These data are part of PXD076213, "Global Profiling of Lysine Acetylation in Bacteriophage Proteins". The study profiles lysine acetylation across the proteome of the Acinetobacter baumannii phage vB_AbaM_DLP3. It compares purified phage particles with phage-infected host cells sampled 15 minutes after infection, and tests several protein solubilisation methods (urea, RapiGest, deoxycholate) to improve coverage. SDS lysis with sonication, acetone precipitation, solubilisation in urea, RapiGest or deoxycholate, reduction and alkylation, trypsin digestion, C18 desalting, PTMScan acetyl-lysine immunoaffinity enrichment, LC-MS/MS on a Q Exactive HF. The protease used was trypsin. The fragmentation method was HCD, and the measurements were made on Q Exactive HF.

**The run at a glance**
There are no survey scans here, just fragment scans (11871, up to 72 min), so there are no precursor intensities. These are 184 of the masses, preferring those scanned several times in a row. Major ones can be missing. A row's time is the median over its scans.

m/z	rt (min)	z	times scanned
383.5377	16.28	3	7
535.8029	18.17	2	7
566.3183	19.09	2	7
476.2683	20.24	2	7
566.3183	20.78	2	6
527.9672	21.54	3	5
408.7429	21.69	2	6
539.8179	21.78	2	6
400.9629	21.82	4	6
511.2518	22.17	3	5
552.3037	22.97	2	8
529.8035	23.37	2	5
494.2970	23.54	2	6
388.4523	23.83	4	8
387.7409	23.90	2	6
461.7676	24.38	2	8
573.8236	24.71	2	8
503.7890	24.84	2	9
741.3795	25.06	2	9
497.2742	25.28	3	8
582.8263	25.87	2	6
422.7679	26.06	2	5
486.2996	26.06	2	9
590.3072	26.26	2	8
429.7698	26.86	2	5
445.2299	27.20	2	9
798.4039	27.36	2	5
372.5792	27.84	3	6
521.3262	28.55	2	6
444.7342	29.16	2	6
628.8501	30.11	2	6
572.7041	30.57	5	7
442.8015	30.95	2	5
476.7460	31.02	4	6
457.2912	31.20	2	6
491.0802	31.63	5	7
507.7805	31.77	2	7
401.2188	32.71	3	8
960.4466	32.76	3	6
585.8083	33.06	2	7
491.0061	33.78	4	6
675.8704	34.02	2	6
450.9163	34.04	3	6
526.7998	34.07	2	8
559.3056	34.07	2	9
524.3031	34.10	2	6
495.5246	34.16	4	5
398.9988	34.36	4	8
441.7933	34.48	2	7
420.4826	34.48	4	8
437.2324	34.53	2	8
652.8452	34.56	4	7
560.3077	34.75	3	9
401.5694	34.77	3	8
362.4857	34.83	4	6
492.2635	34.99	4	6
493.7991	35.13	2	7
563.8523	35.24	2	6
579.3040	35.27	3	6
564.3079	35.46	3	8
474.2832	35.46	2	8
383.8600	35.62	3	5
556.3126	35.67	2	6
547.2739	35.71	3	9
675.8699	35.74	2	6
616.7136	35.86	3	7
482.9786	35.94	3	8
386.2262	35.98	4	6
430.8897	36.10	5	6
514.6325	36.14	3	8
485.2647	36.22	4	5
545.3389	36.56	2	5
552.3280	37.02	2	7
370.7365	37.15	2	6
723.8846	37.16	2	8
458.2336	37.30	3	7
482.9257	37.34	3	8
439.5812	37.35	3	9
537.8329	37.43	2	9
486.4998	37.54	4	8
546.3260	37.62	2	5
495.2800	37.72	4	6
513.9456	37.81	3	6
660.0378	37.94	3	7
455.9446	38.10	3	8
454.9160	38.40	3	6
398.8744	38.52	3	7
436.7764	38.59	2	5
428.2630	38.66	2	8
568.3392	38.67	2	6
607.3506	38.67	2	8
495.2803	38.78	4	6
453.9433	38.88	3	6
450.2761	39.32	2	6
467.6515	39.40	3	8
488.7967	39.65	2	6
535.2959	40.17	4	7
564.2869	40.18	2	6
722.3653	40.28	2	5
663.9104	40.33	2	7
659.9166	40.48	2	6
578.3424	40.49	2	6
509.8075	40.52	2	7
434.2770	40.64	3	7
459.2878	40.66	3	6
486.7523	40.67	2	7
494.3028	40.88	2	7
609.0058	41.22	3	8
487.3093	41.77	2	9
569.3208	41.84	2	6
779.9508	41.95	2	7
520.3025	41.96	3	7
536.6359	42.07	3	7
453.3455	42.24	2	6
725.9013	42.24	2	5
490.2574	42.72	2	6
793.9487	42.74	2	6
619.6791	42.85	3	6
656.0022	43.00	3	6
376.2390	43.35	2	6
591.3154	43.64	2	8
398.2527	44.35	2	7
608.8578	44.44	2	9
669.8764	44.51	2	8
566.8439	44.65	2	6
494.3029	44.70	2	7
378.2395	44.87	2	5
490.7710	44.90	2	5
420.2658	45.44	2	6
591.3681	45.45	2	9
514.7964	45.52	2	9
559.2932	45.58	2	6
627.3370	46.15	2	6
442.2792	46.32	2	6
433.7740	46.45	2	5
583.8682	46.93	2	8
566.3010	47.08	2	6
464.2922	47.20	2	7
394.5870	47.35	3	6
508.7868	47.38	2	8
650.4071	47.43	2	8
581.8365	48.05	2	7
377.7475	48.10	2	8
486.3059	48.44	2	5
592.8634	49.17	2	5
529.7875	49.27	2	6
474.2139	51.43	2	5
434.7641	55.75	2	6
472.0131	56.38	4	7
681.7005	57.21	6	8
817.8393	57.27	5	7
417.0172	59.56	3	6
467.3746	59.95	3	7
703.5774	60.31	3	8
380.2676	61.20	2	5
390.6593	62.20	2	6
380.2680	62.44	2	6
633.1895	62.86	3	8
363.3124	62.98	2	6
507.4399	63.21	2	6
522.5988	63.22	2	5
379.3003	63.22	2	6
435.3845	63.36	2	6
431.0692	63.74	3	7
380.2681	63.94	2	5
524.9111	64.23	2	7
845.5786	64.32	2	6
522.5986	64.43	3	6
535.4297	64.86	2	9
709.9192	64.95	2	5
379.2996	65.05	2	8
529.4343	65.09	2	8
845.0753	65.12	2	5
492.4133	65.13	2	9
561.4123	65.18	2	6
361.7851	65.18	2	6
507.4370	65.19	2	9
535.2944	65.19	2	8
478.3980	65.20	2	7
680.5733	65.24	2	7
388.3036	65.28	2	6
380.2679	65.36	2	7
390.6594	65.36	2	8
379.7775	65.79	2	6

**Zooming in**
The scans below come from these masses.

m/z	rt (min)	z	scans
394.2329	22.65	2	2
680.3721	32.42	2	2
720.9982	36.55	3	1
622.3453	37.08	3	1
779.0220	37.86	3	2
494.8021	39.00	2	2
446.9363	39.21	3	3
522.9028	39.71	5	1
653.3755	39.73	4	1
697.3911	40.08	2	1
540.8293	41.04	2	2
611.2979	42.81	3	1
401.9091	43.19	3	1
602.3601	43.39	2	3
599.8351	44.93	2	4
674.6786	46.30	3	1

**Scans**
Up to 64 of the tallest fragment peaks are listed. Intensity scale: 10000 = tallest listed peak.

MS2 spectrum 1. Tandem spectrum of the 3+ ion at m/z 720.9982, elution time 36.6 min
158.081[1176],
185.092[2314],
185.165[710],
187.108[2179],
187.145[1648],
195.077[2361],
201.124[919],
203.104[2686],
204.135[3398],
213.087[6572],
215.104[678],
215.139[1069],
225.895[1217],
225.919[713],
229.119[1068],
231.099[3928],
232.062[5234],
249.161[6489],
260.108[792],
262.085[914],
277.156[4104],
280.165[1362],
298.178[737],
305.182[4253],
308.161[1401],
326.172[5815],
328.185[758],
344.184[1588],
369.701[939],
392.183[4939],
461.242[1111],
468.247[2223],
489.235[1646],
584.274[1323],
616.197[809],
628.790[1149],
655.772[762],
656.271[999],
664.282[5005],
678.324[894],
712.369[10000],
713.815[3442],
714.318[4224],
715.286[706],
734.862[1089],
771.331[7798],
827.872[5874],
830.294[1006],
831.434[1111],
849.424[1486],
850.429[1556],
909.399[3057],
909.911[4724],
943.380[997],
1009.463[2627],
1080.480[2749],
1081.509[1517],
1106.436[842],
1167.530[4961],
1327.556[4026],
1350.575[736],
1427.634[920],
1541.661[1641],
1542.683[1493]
Fragment annotation: y2 +GK (204.135); y3 +T (305.182); y4 +Y (468.247); y5²⁺ +F (308.161); y6 +P (712.369); y7 +H (849.424); y8 +C(cam) (1009.463); y9 +A (1080.480); y10 +S (1167.530); y10²⁺ (584.274); y11 +C(cam) (1327.556); y11²⁺ (664.282); y12²⁺ +V (713.815); y13 +D (1541.661); y13²⁺ (771.331); y14²⁺ +L (827.872); y15²⁺ +Y (909.399); b2 +ET (231.099); b3 +L (344.184); y2-NH3 (187.108); y11-NH3²⁺ (655.772); b2-H2O (213.087); b3-H2O (326.172); b4-H2O (489.235); a2 (203.104); int(TL-CO) (187.145); int(LD-CO) (201.124); int(DV) (215.104); int(TL) (215.139); int(LD) (229.119); int(LY-CO) (249.161); int(VC(cam)) (260.108); int(LY) (277.156); int(LDV) (328.185); int(YLD) (392.183); y11-NH3²⁺ 13C (656.271); y12²⁺ 13C (714.318); y7 13C (850.429)
Hits:
1) ETLYLDVC(cam)SAC(cam)HPFYTGK (prob. 50%)
2) ETIYLDVC(cam)SAC(cam)HPFYTGK (prob. 50%)

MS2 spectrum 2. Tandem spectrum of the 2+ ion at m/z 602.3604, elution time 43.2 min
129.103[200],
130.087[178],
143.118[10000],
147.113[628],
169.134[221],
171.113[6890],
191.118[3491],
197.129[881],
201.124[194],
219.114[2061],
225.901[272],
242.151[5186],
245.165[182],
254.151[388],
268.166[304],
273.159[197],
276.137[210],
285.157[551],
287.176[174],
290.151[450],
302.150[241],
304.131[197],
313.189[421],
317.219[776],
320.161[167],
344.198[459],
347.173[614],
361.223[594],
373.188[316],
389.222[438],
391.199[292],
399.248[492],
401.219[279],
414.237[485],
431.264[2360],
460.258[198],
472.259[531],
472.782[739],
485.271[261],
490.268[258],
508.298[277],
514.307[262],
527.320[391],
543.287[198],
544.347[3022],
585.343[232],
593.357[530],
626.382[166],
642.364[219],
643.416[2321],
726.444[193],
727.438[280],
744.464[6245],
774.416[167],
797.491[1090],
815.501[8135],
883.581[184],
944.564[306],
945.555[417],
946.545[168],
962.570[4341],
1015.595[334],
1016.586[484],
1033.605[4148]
Fragment annotation: y1 +K (147.113); y3 +GL (317.219); y4 +N (431.264); y5 +I (544.347); y6 +V (643.416); y7 +T (744.464); y8 +A (815.501); y9 +F (962.570); y10 +A (1033.605); b2 +GI (171.113); b3 +A (242.151); b4 +F (389.222); b5 +A (460.258); y1-H2O (129.103); y1-NH3 (130.087); y4-NH3 (414.237); y5-NH3 (527.320); y7-NH3 (727.438); y8-H2O (797.491); y8-H2O²⁺ (399.248); y9-H2O (944.564); y9-H2O²⁺ (472.782); y10-H2O (1015.595); y10-NH3 (1016.586); y10-H2O²⁺ (508.298); b7-H2O (642.364); a2 (143.118); a4 (361.223); p-H2O²⁺ (593.357); int(AF-CO) (191.118); int(TV) (201.124); int(AF) (219.114); int(ING) (285.157); int(AFA) (290.151); int(FAT-H2O) (302.150); int(FAT) (320.161); int(AFAT) (391.199)
Hits:
1) GIAFATVINGLK (prob. 99%)

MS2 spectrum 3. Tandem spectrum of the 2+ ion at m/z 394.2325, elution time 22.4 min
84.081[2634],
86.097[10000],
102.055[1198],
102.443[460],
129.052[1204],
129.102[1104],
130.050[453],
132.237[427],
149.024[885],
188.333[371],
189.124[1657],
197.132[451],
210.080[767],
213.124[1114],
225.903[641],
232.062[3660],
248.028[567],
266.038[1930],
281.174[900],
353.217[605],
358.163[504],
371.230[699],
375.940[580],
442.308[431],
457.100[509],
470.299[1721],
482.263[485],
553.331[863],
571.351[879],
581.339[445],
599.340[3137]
Fragment annotation: y2 +LG (189.124); b3 +KIE (371.230); b4 +V (470.299); b5 +E (599.340); b3-H2O (353.217); b5-H2O (581.339); int(EVE) (358.163); imm K-NH3 (84.081); imm L/I (86.097); imm E (102.055)
Hits:
1) KIEVELG (prob. 90%)

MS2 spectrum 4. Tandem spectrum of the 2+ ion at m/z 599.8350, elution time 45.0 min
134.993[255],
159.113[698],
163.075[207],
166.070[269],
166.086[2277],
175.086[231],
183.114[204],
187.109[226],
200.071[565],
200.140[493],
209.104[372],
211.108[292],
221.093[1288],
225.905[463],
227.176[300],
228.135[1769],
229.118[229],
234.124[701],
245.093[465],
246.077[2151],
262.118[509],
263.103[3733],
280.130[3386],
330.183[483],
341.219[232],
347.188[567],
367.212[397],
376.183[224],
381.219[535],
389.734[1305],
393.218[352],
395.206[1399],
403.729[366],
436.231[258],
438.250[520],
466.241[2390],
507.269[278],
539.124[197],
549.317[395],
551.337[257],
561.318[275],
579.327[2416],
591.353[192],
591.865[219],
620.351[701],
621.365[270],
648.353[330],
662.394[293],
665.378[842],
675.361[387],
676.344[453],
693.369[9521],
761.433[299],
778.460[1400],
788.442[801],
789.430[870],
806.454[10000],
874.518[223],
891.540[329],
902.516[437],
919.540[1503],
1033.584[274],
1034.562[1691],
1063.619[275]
Fragment annotation: y1 +F (166.086); y2 +N (280.130); y3 +L (393.218); y5 +NI (620.351); b2 +SV (187.109); b4 +AH (395.206); b5 +A (466.241); b6 +L (579.327); b7 +N (693.369); b7²⁺ (347.188); b8 +I (806.454); b8²⁺ (403.729); b9 +L (919.540); b10 +N (1033.584); y2-H2O (262.118); y2-NH3 (263.103); y3-NH3 (376.183); b6-H2O (561.318); b7-H2O (675.361); b7-NH3 (676.344); b8-H2O (788.442); b8-NH3 (789.430); b9-NH3 (902.516); a2 (159.113); a4 (367.212); a5 (438.250); a7 (665.378); a8 (778.460); a9 (891.540); int(LN-CO) (200.140); int(AH) (209.104); int(IL) (227.176); int(LN) (228.135); int(LNI) (341.219); int(HALN) (436.231)
Hits:
1) SVAHALNILNF (prob. 99%)

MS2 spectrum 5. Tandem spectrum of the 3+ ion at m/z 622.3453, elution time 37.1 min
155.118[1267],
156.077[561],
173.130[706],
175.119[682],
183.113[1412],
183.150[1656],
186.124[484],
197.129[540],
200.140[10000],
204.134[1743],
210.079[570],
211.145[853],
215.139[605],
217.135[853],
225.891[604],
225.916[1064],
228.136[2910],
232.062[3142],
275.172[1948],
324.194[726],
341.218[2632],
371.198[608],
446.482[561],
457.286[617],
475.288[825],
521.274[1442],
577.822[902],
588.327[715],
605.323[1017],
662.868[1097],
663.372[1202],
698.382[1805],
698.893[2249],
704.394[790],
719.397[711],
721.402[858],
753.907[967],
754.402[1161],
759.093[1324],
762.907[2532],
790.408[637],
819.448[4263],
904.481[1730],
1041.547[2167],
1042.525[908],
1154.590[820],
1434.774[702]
Fragment annotation: y2 +GK (204.134); y3 +A (275.172); y5 +TV (475.288); y9 (904.481); y10 +H (1041.547); y10²⁺ (521.274); y11²⁺ +L (577.822); y13²⁺ +GL (662.868); y14²⁺ +A (698.382); y15²⁺ +E (762.907); y16²⁺ +L (819.448); b2 +NL (228.136); b3 +L (341.218); y2-H2O (186.124); y15-H2O²⁺ (753.907); y15-NH3²⁺ (754.402); b3-NH3 (324.194); a2 (200.140); y13²⁺ 13C (663.372)
Hits:
1) NLLEAGLLHNDVTTVAGK (prob. 99%)

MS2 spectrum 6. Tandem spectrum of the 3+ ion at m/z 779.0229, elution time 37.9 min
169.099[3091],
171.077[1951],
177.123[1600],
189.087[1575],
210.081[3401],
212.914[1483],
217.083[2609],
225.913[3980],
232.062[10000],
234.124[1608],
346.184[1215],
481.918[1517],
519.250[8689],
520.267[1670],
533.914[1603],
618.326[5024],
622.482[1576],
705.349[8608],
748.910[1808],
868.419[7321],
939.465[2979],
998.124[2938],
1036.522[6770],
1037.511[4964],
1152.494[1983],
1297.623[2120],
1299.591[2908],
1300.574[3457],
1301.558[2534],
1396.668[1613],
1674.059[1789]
Fragment annotation: y5 (519.250); y6 +V (618.326); y7 +S (705.349); y8 +Y (868.419); y9 +A (939.465); y10 +P (1036.522); y12 +NF (1297.623); b2 +TD (217.083); b9 (1152.494); a2 (189.087); int(PA) (169.099)
Hits:
1) TDNFM(ox)LHYNFPAYSVGETGR (prob. 90%)

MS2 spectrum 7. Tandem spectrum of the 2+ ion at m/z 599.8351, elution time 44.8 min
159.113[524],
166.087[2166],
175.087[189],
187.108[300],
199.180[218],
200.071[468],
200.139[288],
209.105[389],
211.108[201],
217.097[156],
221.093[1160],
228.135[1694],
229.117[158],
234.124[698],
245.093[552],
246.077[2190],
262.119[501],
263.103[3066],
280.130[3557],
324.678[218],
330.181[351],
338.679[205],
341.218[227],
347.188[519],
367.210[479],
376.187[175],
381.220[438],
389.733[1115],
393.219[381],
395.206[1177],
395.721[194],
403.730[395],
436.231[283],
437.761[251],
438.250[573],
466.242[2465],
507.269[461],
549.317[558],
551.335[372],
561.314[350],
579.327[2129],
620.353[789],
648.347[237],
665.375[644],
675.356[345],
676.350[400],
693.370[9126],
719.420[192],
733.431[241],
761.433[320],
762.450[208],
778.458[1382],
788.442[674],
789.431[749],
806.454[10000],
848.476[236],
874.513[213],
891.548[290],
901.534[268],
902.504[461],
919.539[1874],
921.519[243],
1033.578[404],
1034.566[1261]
Same precursor as scan 4 and at about the same time. Recurring here: that scan's b7²⁺, b8, b8²⁺, b9, b10, y1, y2 and y3.
Fragment annotation: y1 +F (166.087); y2 +N (280.130); y3 +L (393.219); y6 +LNI (733.431); b2 +SV (187.108); b4 +AH (395.206); b5 +A (466.242); b6 +L (579.327); b7 +N (693.370); b7²⁺ (347.188); b8 +I (806.454); b8²⁺ (403.730); b9 +L (919.539); b10 +N (1033.578); y2-H2O (262.119); y2-NH3 (263.103); y3-NH3 (376.187); b6-H2O (561.314); b7-H2O (675.356); b7-NH3 (676.350); b7-NH3²⁺ (338.679); b8-H2O (788.442); b8-NH3 (789.431); b9-H2O (901.534); b9-NH3 (902.504); a2 (159.113); a4 (367.210); a5 (438.250); a6 (551.335); a7 (665.375); a8 (778.458); a9 (891.548); int(LN-CO) (200.139); int(AH) (209.105); int(LN) (228.135); int(LNI) (341.218); int(HALN) (436.231)
Hits:
1) SVAHALNILNF (prob. 99%)

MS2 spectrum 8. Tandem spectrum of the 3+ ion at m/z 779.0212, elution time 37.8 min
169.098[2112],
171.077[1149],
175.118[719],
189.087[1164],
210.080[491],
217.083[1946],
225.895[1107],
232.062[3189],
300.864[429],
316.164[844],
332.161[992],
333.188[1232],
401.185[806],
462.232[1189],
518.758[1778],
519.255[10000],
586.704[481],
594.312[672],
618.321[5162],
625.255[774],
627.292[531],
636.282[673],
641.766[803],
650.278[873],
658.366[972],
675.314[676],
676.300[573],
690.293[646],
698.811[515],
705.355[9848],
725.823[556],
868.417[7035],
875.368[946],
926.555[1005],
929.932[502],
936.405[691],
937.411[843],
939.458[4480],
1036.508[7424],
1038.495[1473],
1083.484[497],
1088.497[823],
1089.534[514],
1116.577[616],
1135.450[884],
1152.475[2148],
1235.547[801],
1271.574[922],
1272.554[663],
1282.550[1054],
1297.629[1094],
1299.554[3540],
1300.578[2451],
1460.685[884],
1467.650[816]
Same precursor as scan 6 and at about the same time. Shared peaks include that scan's b9, y5, y6, y7, y8, y9, y10 and y12.
Fragment annotation: y1 +R (175.118); y3 +TG (333.188); y4 +E (462.232); y5 +G (519.255); y6 +V (618.321); y7 +S (705.355); y8 +Y (868.417); y9 +A (939.458); y10 +P (1036.508); y10²⁺ (518.758); y12 +NF (1297.629); y13 +Y (1460.685); b2 +TD (217.083); b7 (875.368); b9 +YN (1152.475); b10 +F (1299.554); b10²⁺ (650.278); b11²⁺ +P (698.811); b12 +A (1467.650); b16²⁺ (937.411); y3-NH3 (316.164); b9-NH3 (1135.450); b10-CH4SO (1235.547); b10-NH3²⁺ (641.766); b11-NH3²⁺ (690.293); a2 (189.087); int(PA) (169.098); int(PAY) (332.161)
Hits:
1) TDNFM(ox)LHYNFPAYSVGETGR (prob. 99%)

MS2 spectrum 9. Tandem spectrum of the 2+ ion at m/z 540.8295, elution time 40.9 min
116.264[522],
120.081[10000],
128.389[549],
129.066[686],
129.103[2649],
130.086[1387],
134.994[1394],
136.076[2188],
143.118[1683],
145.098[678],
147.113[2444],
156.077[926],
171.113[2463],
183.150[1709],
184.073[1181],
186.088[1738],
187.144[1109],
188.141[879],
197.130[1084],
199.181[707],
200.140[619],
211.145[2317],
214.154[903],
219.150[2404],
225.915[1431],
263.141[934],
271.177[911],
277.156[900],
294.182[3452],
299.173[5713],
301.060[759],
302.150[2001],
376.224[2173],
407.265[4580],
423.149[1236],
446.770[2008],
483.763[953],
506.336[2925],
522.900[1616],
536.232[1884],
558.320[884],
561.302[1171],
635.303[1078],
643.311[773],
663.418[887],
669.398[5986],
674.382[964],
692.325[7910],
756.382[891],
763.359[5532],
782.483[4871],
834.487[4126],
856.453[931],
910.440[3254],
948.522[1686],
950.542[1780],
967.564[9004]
Fragment annotation: y1 +K (147.113); y2 +F (294.182); y3 +L (407.265); y4 +V (506.336); y5 +Y (669.398); y6 +I (782.483); y8 +GQ (967.564); b2 +IG (171.113); b3 +Q (299.173); b6 +IYV (674.382); y1-H2O (129.103); y1-NH3 (130.086); y2-NH3 (277.156); y8-NH3 (950.542); a2 (143.118); a3 (271.177); int(GQ) (186.088); int(YV) (263.141); int(IYV) (376.224); imm F (120.081); imm Y (136.076)
Hits:
1) IGQIYVLFK (prob. 99%)

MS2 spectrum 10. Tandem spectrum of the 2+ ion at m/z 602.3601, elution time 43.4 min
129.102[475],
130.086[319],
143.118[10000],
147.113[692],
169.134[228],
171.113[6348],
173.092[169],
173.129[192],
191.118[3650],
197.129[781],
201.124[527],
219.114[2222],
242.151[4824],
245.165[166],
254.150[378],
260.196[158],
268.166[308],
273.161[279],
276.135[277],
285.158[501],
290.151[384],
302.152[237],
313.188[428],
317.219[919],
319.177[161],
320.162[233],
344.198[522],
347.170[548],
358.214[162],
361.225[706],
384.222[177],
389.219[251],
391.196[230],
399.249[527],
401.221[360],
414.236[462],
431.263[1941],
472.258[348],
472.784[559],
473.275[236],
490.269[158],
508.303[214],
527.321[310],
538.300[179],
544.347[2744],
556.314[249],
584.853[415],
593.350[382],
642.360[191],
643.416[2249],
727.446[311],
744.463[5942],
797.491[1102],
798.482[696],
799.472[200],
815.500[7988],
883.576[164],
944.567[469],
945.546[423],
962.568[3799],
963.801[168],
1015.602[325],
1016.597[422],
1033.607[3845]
Same precursor as scan 2 and at about the same time. Shared peaks include that scan's y3, y4, y5, y6, y7, y8, y9 and y10.
Fragment annotation: y1 +K (147.113); y2 +L (260.196); y3 +G (317.219); y4 +N (431.263); y5 +I (544.347); y6 +V (643.416); y7 +T (744.463); y8 +A (815.500); y9 +F (962.568); y10 +A (1033.607); b2 +GI (171.113); b3 +A (242.151); b4 +F (389.219); y1-H2O (129.102); y1-NH3 (130.086); y4-NH3 (414.236); y5-NH3 (527.321); y8-H2O (797.491); y8-NH3 (798.482); y8-H2O²⁺ (399.249); y9-H2O (944.567); y9-NH3 (945.546); y9-H2O²⁺ (472.784); y9-NH3²⁺ (473.275); y10-H2O (1015.602); y10-H2O²⁺ (508.303); b7-H2O (642.360); a2 (143.118); a4 (361.225); p-H2O²⁺ (593.350); int(AT) (173.092); int(TV-CO) (173.129); int(AF-CO) (191.118); int(TV) (201.124); int(AF) (219.114); int(ING) (285.158); int(AFA) (290.151); int(FAT-H2O) (302.152); int(FAT) (320.162); int(VING) (384.222); int(AFAT) (391.196)
Hits:
1) GIAFATVINGLK (prob. 99%)

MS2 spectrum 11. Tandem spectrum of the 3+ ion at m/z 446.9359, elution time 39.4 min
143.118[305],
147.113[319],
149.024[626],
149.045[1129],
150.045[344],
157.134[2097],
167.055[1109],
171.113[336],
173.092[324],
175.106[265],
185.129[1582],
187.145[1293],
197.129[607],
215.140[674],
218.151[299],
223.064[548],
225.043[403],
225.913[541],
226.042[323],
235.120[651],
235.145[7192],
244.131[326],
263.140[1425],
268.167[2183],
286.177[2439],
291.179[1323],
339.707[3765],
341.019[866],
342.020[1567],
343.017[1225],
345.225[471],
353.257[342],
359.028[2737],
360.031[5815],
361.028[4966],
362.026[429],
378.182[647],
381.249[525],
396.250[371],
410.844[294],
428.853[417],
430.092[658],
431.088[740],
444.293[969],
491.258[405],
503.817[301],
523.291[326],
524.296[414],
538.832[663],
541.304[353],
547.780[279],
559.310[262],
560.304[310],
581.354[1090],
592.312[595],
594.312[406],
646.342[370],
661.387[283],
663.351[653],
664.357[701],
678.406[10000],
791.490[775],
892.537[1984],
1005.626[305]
Fragment annotation: y3 +LGR (345.225); y4 +V (444.293); y5 +H (581.354); y5²⁺ (291.179); y6 +P (678.406); y6²⁺ (339.707); y7 +L (791.490); y7²⁺ (396.250); y8 +T (892.537); y9 +L (1005.626); y10²⁺ +A (538.832); b2 +YV (263.140); b6 (661.387); a2 (235.145); int(VA-CO) (143.118); int(AL-CO) (157.134); int(VA) (171.113); int(AL) (185.129); int(LT-CO) (187.145); int(LT-H2O) (197.129); int(LT) (215.140); int(PH) (235.120); int(ALT-H2O) (268.167); int(ALT) (286.177)
Hits:
1) YVALTLPHVLGR (prob. 99%)
Looks chimeric with: TTLTAAIATIC(cam)AK/3 at m/z 445.58, with y1 (147.113); y2 (218.151); y3 (378.182); b6 (559.310); y5 (592.312); y6 (663.351)

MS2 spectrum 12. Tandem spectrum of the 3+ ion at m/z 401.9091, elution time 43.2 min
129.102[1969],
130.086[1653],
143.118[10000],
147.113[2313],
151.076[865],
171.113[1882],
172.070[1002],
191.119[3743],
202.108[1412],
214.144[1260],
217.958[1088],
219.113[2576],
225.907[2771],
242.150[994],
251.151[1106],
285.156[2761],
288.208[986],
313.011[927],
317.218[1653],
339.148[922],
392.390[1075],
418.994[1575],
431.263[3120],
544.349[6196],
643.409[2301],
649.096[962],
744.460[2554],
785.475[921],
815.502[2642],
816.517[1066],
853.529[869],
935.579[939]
The same neutral mass as scan 10, in a different charge state and at about the same time. The peaks in common include that scan's b3, y1, y3, y4, y5, y6, y7 and y8.
Fragment annotation: y1 +K (147.113); y3 +GL (317.218); y4 +N (431.263); y5 +I (544.349); y6 +V (643.409); y7 +T (744.460); y8 +A (815.502); b2 +GI (171.113); b3 +A (242.150); y1-H2O (129.102); y1-NH3 (130.086); a2 (143.118); int(NG) (172.070); int(AF-CO) (191.119); int(AF) (219.113); int(ING) (285.156)
Hits:
1) GIAFATVINGLK (prob. 99%)

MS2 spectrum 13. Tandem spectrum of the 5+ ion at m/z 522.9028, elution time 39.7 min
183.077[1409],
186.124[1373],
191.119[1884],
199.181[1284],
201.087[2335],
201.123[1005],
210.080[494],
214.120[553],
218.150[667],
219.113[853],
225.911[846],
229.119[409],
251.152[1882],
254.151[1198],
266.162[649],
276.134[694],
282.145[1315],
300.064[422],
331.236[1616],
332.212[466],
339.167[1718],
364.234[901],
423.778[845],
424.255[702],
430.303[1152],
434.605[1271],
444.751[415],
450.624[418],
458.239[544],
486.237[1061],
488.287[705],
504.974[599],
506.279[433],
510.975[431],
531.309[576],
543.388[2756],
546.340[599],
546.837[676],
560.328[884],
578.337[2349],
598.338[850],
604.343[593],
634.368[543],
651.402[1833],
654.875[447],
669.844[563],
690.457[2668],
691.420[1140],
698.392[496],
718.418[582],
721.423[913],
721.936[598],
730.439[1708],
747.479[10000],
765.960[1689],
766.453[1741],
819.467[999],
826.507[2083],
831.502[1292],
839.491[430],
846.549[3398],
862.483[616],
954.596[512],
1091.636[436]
Fragment annotation: y2 +AK (218.150); y3 +I (331.236); y5 +EA (531.309); y5²⁺ (266.162); y8 +PVV (826.507); y9 +K (954.596); y10²⁺ +H (546.340); y12²⁺ +PI (651.402); y12³⁺ (434.605); y14²⁺ +GT (730.439); y15²⁺ +A (765.960); y15³⁺ (510.975); y16²⁺ +F (839.491); b2 +LH (251.152); b3 +L (364.234); b5 +VD (578.337); b6 +L (691.420); b8 +NG (862.483); y2-NH3 (201.123); y14-H2O²⁺ (721.423); y14-NH3²⁺ (721.936); b5-H2O (560.328); int(GAF) (276.134); y10²⁺ 13C (546.837)
Hits:
1) LHLVDLNGAFAGTPIHKPVVEAIAK (prob. 99%)
Looks chimeric with: EAVGFLVAIK/2 at m/z 523.82, with b2 (201.087); y4 (430.303); y5 (543.388); y6 (690.457); y7 (747.479); y8 (846.549)

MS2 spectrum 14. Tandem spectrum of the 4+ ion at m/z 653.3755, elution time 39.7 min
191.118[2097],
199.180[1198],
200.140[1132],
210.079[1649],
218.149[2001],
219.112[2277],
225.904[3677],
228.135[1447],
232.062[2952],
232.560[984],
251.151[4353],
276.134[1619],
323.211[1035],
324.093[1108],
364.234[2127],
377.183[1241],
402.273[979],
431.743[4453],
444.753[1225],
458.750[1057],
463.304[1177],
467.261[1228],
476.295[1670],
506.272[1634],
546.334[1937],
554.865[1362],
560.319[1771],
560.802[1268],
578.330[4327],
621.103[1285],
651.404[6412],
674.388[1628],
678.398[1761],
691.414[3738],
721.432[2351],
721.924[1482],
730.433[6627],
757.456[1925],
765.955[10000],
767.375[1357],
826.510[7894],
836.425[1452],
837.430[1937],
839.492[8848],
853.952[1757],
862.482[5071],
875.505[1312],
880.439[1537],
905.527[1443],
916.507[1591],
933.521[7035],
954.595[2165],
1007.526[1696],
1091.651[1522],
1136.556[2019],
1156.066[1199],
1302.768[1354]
The same neutral mass as scan 13, at another charge and at about the same time. Recurring here: scan 13's y2, y8, y9, y10²⁺, y12²⁺, y14²⁺, y15²⁺ and y16²⁺.
Fragment annotation: y2 +AK (218.149); y4 +AI (402.273); y8 (826.510); y9 +K (954.595); y10 +H (1091.651); y10²⁺ (546.334); y12²⁺ +PI (651.404); y14²⁺ +GT (730.433); y15²⁺ +A (765.955); y16²⁺ +F (839.492); y20³⁺ (678.398); b2 +LH (251.151); b3 +L (364.234); b4 +V (463.304); b5 +D (578.330); b6 +L (691.414); b8 +NG (862.482); b8²⁺ (431.743); b9 +A (933.521); b9²⁺ (467.261); y2-H2O (200.140); y14-H2O²⁺ (721.432); y14-NH3²⁺ (721.924); b5-H2O (560.319); b9-NH3²⁺ (458.750); a9 (905.527); int(AF-CO) (191.118); int(AF) (219.112); int(LN) (228.135); int(GAF) (276.134); int(FAGT) (377.183)
Hits:
1) LHLVDLNGAFAGTPIHKPVVEAIAK (prob. 99%)

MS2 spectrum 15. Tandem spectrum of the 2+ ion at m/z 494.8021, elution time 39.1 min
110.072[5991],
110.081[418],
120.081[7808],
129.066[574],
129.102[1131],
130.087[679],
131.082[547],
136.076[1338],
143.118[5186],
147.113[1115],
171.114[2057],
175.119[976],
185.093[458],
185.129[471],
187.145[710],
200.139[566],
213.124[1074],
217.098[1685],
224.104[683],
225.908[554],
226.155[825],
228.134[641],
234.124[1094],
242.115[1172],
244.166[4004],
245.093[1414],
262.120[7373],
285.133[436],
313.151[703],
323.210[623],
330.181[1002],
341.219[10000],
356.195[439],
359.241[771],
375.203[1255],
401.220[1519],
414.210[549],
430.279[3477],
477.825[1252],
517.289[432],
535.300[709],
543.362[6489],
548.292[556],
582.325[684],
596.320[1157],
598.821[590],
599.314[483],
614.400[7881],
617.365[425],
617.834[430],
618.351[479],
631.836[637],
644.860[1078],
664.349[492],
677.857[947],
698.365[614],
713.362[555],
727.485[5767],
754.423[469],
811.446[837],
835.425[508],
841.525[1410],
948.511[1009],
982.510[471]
Fragment annotation: y1 +R (175.119); y3 +AI (359.241); y4 +A (430.279); y5 +L (543.362); y6 +A (614.400); y7 +L (727.485); y8 +N (841.525); b2 +FN (262.120); b3 +L (375.203); b2-NH3 (245.093); a2 (234.124); int(LA) (185.129); int(NL-CO) (200.139); int(NL) (228.134); imm F (120.081)
Hits:
1) FNLALAAIR (prob. 99%)

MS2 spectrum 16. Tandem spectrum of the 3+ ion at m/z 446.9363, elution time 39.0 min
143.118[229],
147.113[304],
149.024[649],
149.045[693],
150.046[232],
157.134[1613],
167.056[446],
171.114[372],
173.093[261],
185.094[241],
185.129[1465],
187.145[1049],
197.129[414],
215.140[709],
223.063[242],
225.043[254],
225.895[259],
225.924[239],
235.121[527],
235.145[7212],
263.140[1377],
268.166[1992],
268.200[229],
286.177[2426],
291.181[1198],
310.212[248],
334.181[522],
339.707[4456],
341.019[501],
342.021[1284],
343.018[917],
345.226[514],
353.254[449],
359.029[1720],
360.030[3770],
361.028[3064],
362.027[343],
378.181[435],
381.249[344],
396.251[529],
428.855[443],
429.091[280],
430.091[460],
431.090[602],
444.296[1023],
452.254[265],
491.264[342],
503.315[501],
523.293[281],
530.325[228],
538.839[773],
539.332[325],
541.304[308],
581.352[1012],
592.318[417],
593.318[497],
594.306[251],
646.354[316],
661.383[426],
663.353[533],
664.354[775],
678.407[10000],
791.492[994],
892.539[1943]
The same precursor as scan 11 and at about the same time. Shared peaks include scan 11's y5, y5²⁺, y6, y6²⁺, y7, y7²⁺, y8 and y10²⁺.
Fragment annotation: y3 +LGR (345.226); y4 +V (444.296); y5 +H (581.352); y5²⁺ (291.181); y6 +P (678.407); y6²⁺ (339.707); y7 +L (791.492); y7²⁺ (396.251); y8 +T (892.539); y9²⁺ +L (503.315); y10²⁺ +A (538.839); b2 +YV (263.140); b3 +A (334.181); y10-NH3²⁺ (530.325); a2 (235.145); int(VA-CO) (143.118); int(AL-CO) (157.134); int(VA) (171.114); int(AL) (185.129); int(LT-CO) (187.145); int(LT-H2O) (197.129); int(LT) (215.140); int(PH) (235.121); int(ALT-H2O) (268.166); int(ALT) (286.177)
Hits:
1) YVALTLPHVLGR (prob. 99%)
Looks chimeric with: TTLTAAIATIC(cam)AK/3 at m/z 445.58, with y1 (147.113); y3 (378.181); y4 (491.264); y5 (592.318); y6 (663.353)

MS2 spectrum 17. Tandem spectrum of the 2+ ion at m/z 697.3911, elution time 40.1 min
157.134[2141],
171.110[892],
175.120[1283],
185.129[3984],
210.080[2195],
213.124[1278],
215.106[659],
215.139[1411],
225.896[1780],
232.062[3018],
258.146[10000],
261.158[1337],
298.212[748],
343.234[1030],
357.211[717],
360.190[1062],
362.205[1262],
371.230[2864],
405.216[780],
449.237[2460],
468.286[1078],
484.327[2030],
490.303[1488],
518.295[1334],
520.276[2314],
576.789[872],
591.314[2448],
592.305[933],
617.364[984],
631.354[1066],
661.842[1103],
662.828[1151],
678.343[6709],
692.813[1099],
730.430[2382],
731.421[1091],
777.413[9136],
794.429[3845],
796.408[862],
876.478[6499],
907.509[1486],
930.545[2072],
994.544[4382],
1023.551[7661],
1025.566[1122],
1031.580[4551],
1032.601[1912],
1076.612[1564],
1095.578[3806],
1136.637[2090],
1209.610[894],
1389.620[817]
Fragment annotation: y4 (362.205); y5 +S (449.237); y6 +A (520.276); y7 +A (591.314); y8 +S (678.343); y9 +V (777.413); y10 +V (876.478); y11 +F (1023.551); y12 +L (1136.637); b3 +SGL (258.146); b4 +L (371.230); b5 +F (518.295); b6 +V (617.364); a4 (343.234); a5 (490.303)
Hits:
1) SGLLFVVSAASGTGK (prob. 99%)
Looks chimeric with: IAITSIYM(ox)PLVR/2 at m/z 696.90, with y1 (175.120); b2 (185.129); b3 (298.212); y4 (484.327); y6 (794.429); y7 (907.509); y8 (994.544)

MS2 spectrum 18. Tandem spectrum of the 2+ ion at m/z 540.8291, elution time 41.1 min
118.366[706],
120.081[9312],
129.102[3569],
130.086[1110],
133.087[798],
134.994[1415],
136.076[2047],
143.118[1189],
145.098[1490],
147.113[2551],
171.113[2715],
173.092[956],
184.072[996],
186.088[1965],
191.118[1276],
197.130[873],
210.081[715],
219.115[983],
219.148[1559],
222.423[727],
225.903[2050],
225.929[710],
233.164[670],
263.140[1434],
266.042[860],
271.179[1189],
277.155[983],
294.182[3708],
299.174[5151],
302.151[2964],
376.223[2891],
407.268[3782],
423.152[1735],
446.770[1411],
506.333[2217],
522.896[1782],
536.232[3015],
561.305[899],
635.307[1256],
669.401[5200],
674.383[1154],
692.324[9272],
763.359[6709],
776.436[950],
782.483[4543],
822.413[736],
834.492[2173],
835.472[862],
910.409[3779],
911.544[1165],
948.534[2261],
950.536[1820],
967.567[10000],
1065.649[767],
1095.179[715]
The same precursor as scan 9 and at about the same time. The peaks in common include that scan's b6, y1, y2, y3, y4, y5, y6 and y8.
Fragment annotation: y1 +K (147.113); y2 +F (294.182); y3 +L (407.268); y4 +V (506.333); y5 +Y (669.401); y6 +I (782.483); y8 +GQ (967.567); b2 +IG (171.113); b3 +Q (299.174); b6 +IYV (674.383); y1-H2O (129.102); y1-NH3 (130.086); y2-NH3 (277.155); y8-NH3 (950.536); a2 (143.118); a3 (271.179); int(GQ) (186.088); int(YV) (263.140); int(IYV) (376.223); imm F (120.081); imm Y (136.076)
Hits:
1) IGQIYVLFK (prob. 99%)

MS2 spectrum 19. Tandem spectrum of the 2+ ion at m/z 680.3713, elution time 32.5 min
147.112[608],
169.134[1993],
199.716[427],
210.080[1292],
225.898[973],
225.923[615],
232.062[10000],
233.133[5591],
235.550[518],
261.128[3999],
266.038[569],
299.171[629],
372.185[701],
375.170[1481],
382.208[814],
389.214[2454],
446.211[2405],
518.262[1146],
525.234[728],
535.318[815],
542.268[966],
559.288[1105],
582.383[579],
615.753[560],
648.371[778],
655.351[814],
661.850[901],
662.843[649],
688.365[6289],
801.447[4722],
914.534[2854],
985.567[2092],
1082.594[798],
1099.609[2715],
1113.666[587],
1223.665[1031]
Fragment annotation: y1 +K (147.112); y3 +NQ (389.214); y4 +E (518.262); y6 +GL (688.365); y7 +I (801.447); y8 +L (914.534); y9 +A (985.567); y10 +N (1099.609); b2 +M(ox)L (261.128); b3 +N (375.170); b4 +A (446.211); b5 +L (559.288); y3-NH3 (372.185); y10-NH3 (1082.594); b4-CH4SO (382.208); b5-NH3 (542.268); b6-NH3 (655.351); a2 (233.133); p-CH4SO²⁺ (648.371); int(LNA) (299.171)
Hits:
1) M(ox)LNALIGLENQK (prob. 99%)

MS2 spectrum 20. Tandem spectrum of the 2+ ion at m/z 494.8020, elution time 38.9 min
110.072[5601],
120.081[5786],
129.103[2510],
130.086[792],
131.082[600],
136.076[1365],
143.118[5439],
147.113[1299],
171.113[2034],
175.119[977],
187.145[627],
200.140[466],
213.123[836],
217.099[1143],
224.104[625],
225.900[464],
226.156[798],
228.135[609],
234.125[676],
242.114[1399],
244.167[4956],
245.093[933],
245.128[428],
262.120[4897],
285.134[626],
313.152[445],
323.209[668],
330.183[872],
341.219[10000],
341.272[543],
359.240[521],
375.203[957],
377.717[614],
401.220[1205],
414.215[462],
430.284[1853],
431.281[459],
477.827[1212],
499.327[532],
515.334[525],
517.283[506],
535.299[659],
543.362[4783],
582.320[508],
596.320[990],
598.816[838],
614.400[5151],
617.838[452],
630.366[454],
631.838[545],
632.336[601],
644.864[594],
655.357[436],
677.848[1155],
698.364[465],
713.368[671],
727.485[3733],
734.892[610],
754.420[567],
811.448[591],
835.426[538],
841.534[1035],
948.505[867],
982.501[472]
The same precursor as scan 15 and at about the same time. Recurring here: that scan's b3, y1, y3, y4, y5, y6, y7 and y8.
Fragment annotation: y1 +R (175.119); y3 +AI (359.240); y4 +A (430.284); y5 +L (543.362); y6 +A (614.400); y7 +L (727.485); y8 +N (841.534); b2 +FN (262.120); b3 +L (375.203); b6 +ALA (630.366); b2-NH3 (245.093); a2 (234.125); imm F (120.081)
Hits:
1) FNLALAAIR (prob. 99%)

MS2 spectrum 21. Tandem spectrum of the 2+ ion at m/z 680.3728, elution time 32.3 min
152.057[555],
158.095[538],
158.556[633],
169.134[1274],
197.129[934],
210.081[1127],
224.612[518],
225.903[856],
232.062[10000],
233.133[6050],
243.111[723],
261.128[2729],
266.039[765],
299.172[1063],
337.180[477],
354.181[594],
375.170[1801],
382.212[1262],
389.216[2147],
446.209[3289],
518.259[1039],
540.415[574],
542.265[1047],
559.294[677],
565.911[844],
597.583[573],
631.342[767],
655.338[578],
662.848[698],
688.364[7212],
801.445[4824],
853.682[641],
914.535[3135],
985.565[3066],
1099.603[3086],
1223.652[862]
Same precursor as scan 19 and at about the same time. Shared peaks include that scan's b5, y3, y4, y6, y7, y8, y9 and y10.
Fragment annotation: y3 +NQK (389.216); y4 +E (518.259); y5 +L (631.342); y6 +G (688.364); y7 +I (801.445); y8 +L (914.535); y9 +A (985.565); y10 +N (1099.603); b2 +M(ox)L (261.128); b3 +N (375.170); b4 +A (446.209); b5 +L (559.294); b2-CH4SO (197.129); b4-CH4SO (382.212); b5-NH3 (542.265); a2 (233.133); int(NQ) (243.111); int(LNA) (299.172)
Hits:
1) M(ox)LNALIGLENQK (prob. 99%)

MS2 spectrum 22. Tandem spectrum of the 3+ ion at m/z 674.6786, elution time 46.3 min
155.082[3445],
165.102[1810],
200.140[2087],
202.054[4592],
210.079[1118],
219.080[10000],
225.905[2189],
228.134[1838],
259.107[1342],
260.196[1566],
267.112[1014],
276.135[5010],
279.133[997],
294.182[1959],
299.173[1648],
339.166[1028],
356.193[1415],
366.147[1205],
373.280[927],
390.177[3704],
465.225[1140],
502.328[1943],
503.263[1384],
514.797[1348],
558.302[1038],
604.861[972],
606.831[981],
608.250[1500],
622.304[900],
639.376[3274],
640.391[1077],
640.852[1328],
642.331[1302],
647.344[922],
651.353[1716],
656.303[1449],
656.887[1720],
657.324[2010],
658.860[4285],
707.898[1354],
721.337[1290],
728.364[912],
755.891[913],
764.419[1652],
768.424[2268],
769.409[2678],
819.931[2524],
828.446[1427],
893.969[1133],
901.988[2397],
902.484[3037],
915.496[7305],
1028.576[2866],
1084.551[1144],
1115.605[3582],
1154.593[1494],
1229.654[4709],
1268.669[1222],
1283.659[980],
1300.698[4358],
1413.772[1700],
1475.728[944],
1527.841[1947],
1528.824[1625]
Fragment annotation: y2 +IK (260.196); y3 +L (373.280); y4 +E (502.328); y5 +H (639.376); y6 +E (768.424); y7 +F (915.496); y8 +L (1028.576); y8²⁺ (514.797); y9 +S (1115.605); y9²⁺ (558.302); y10 +N (1229.654); y11 +A (1300.698); y12 +L (1413.772); y13 +N (1527.841); y13²⁺ (764.419); y14²⁺ +Q (828.446); y15²⁺ +F (901.988); b2 +AM(ox) (219.080); b3 +F (366.147); b5 +QN (608.250); b6 +L (721.337); y11-NH3 (1283.659); y11-NH3²⁺ (642.331); y13-NH3²⁺ (755.891); y14-NH3²⁺ (819.931); b2-CH4SO (155.082); int(NL-CO) (200.140); int(NL) (228.134); int(FQ) (276.135); int(NLA) (299.173); int(QNL) (356.193); int(FQN) (390.177); int(FQNL) (503.263); y15²⁺ 13C (902.484)
Hits:
1) AM(ox)FQNLANSLFEHELIK with an M+1 precursor (prob. 90%)

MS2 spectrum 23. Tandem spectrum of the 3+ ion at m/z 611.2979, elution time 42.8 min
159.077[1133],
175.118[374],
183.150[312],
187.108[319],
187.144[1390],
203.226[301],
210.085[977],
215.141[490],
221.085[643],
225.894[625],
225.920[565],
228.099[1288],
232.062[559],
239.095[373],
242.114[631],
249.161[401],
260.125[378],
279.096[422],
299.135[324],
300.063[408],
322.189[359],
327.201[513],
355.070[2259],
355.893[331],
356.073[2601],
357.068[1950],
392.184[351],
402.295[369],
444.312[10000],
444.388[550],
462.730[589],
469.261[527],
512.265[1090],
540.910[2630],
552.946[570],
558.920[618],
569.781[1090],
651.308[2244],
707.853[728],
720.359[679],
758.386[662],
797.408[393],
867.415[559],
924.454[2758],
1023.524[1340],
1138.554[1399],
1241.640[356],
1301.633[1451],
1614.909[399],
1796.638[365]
Fragment annotation: y1 +R (175.118); y2 +F (322.189); y3 +F (469.261); y5 +NH (720.359); y6 +F (867.415); y7 +G (924.454); y7²⁺ (462.730); y8 +V (1023.524); y8²⁺ (512.265); y9 +D (1138.554); y9²⁺ (569.781); y10 +Y (1301.633); y10²⁺ (651.308); y11²⁺ +L (707.853); y12²⁺ +T (758.386); b2 +AS (159.077); b3-H2O (228.099); b4-H2O (299.135); int(SAT-H2O) (242.114); int(SAT) (260.125); int(LYD) (392.184)
Hits:
1) ASSATLYDVGFNHFFR (prob. 99%)

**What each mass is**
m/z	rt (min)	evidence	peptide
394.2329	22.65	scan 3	KIEVELG
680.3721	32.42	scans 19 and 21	M(ox)LNALIGLENQK
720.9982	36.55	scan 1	ETLYLDVC(cam)SAC(cam)HPFYTGK (I or L uncertain)
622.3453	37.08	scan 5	NLLEAGLLHNDVTTVAGK
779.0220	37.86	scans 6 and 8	TDNFM(ox)LHYNFPAYSVGETGR
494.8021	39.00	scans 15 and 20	FNLALAAIR
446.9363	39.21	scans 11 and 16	YVALTLPHVLGR
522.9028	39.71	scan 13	LHLVDLNGAFAGTPIHKPVVEAIAK
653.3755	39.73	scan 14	LHLVDLNGAFAGTPIHKPVVEAIAK
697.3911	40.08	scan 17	SGLLFVVSAASGTGK
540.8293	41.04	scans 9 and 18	IGQIYVLFK
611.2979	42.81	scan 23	ASSATLYDVGFNHFFR
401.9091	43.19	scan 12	GIAFATVINGLK
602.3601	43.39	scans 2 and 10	GIAFATVINGLK
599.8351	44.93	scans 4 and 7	SVAHALNILNF
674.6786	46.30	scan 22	AM(ox)FQNLANSLFEHELIK with an M+1 precursor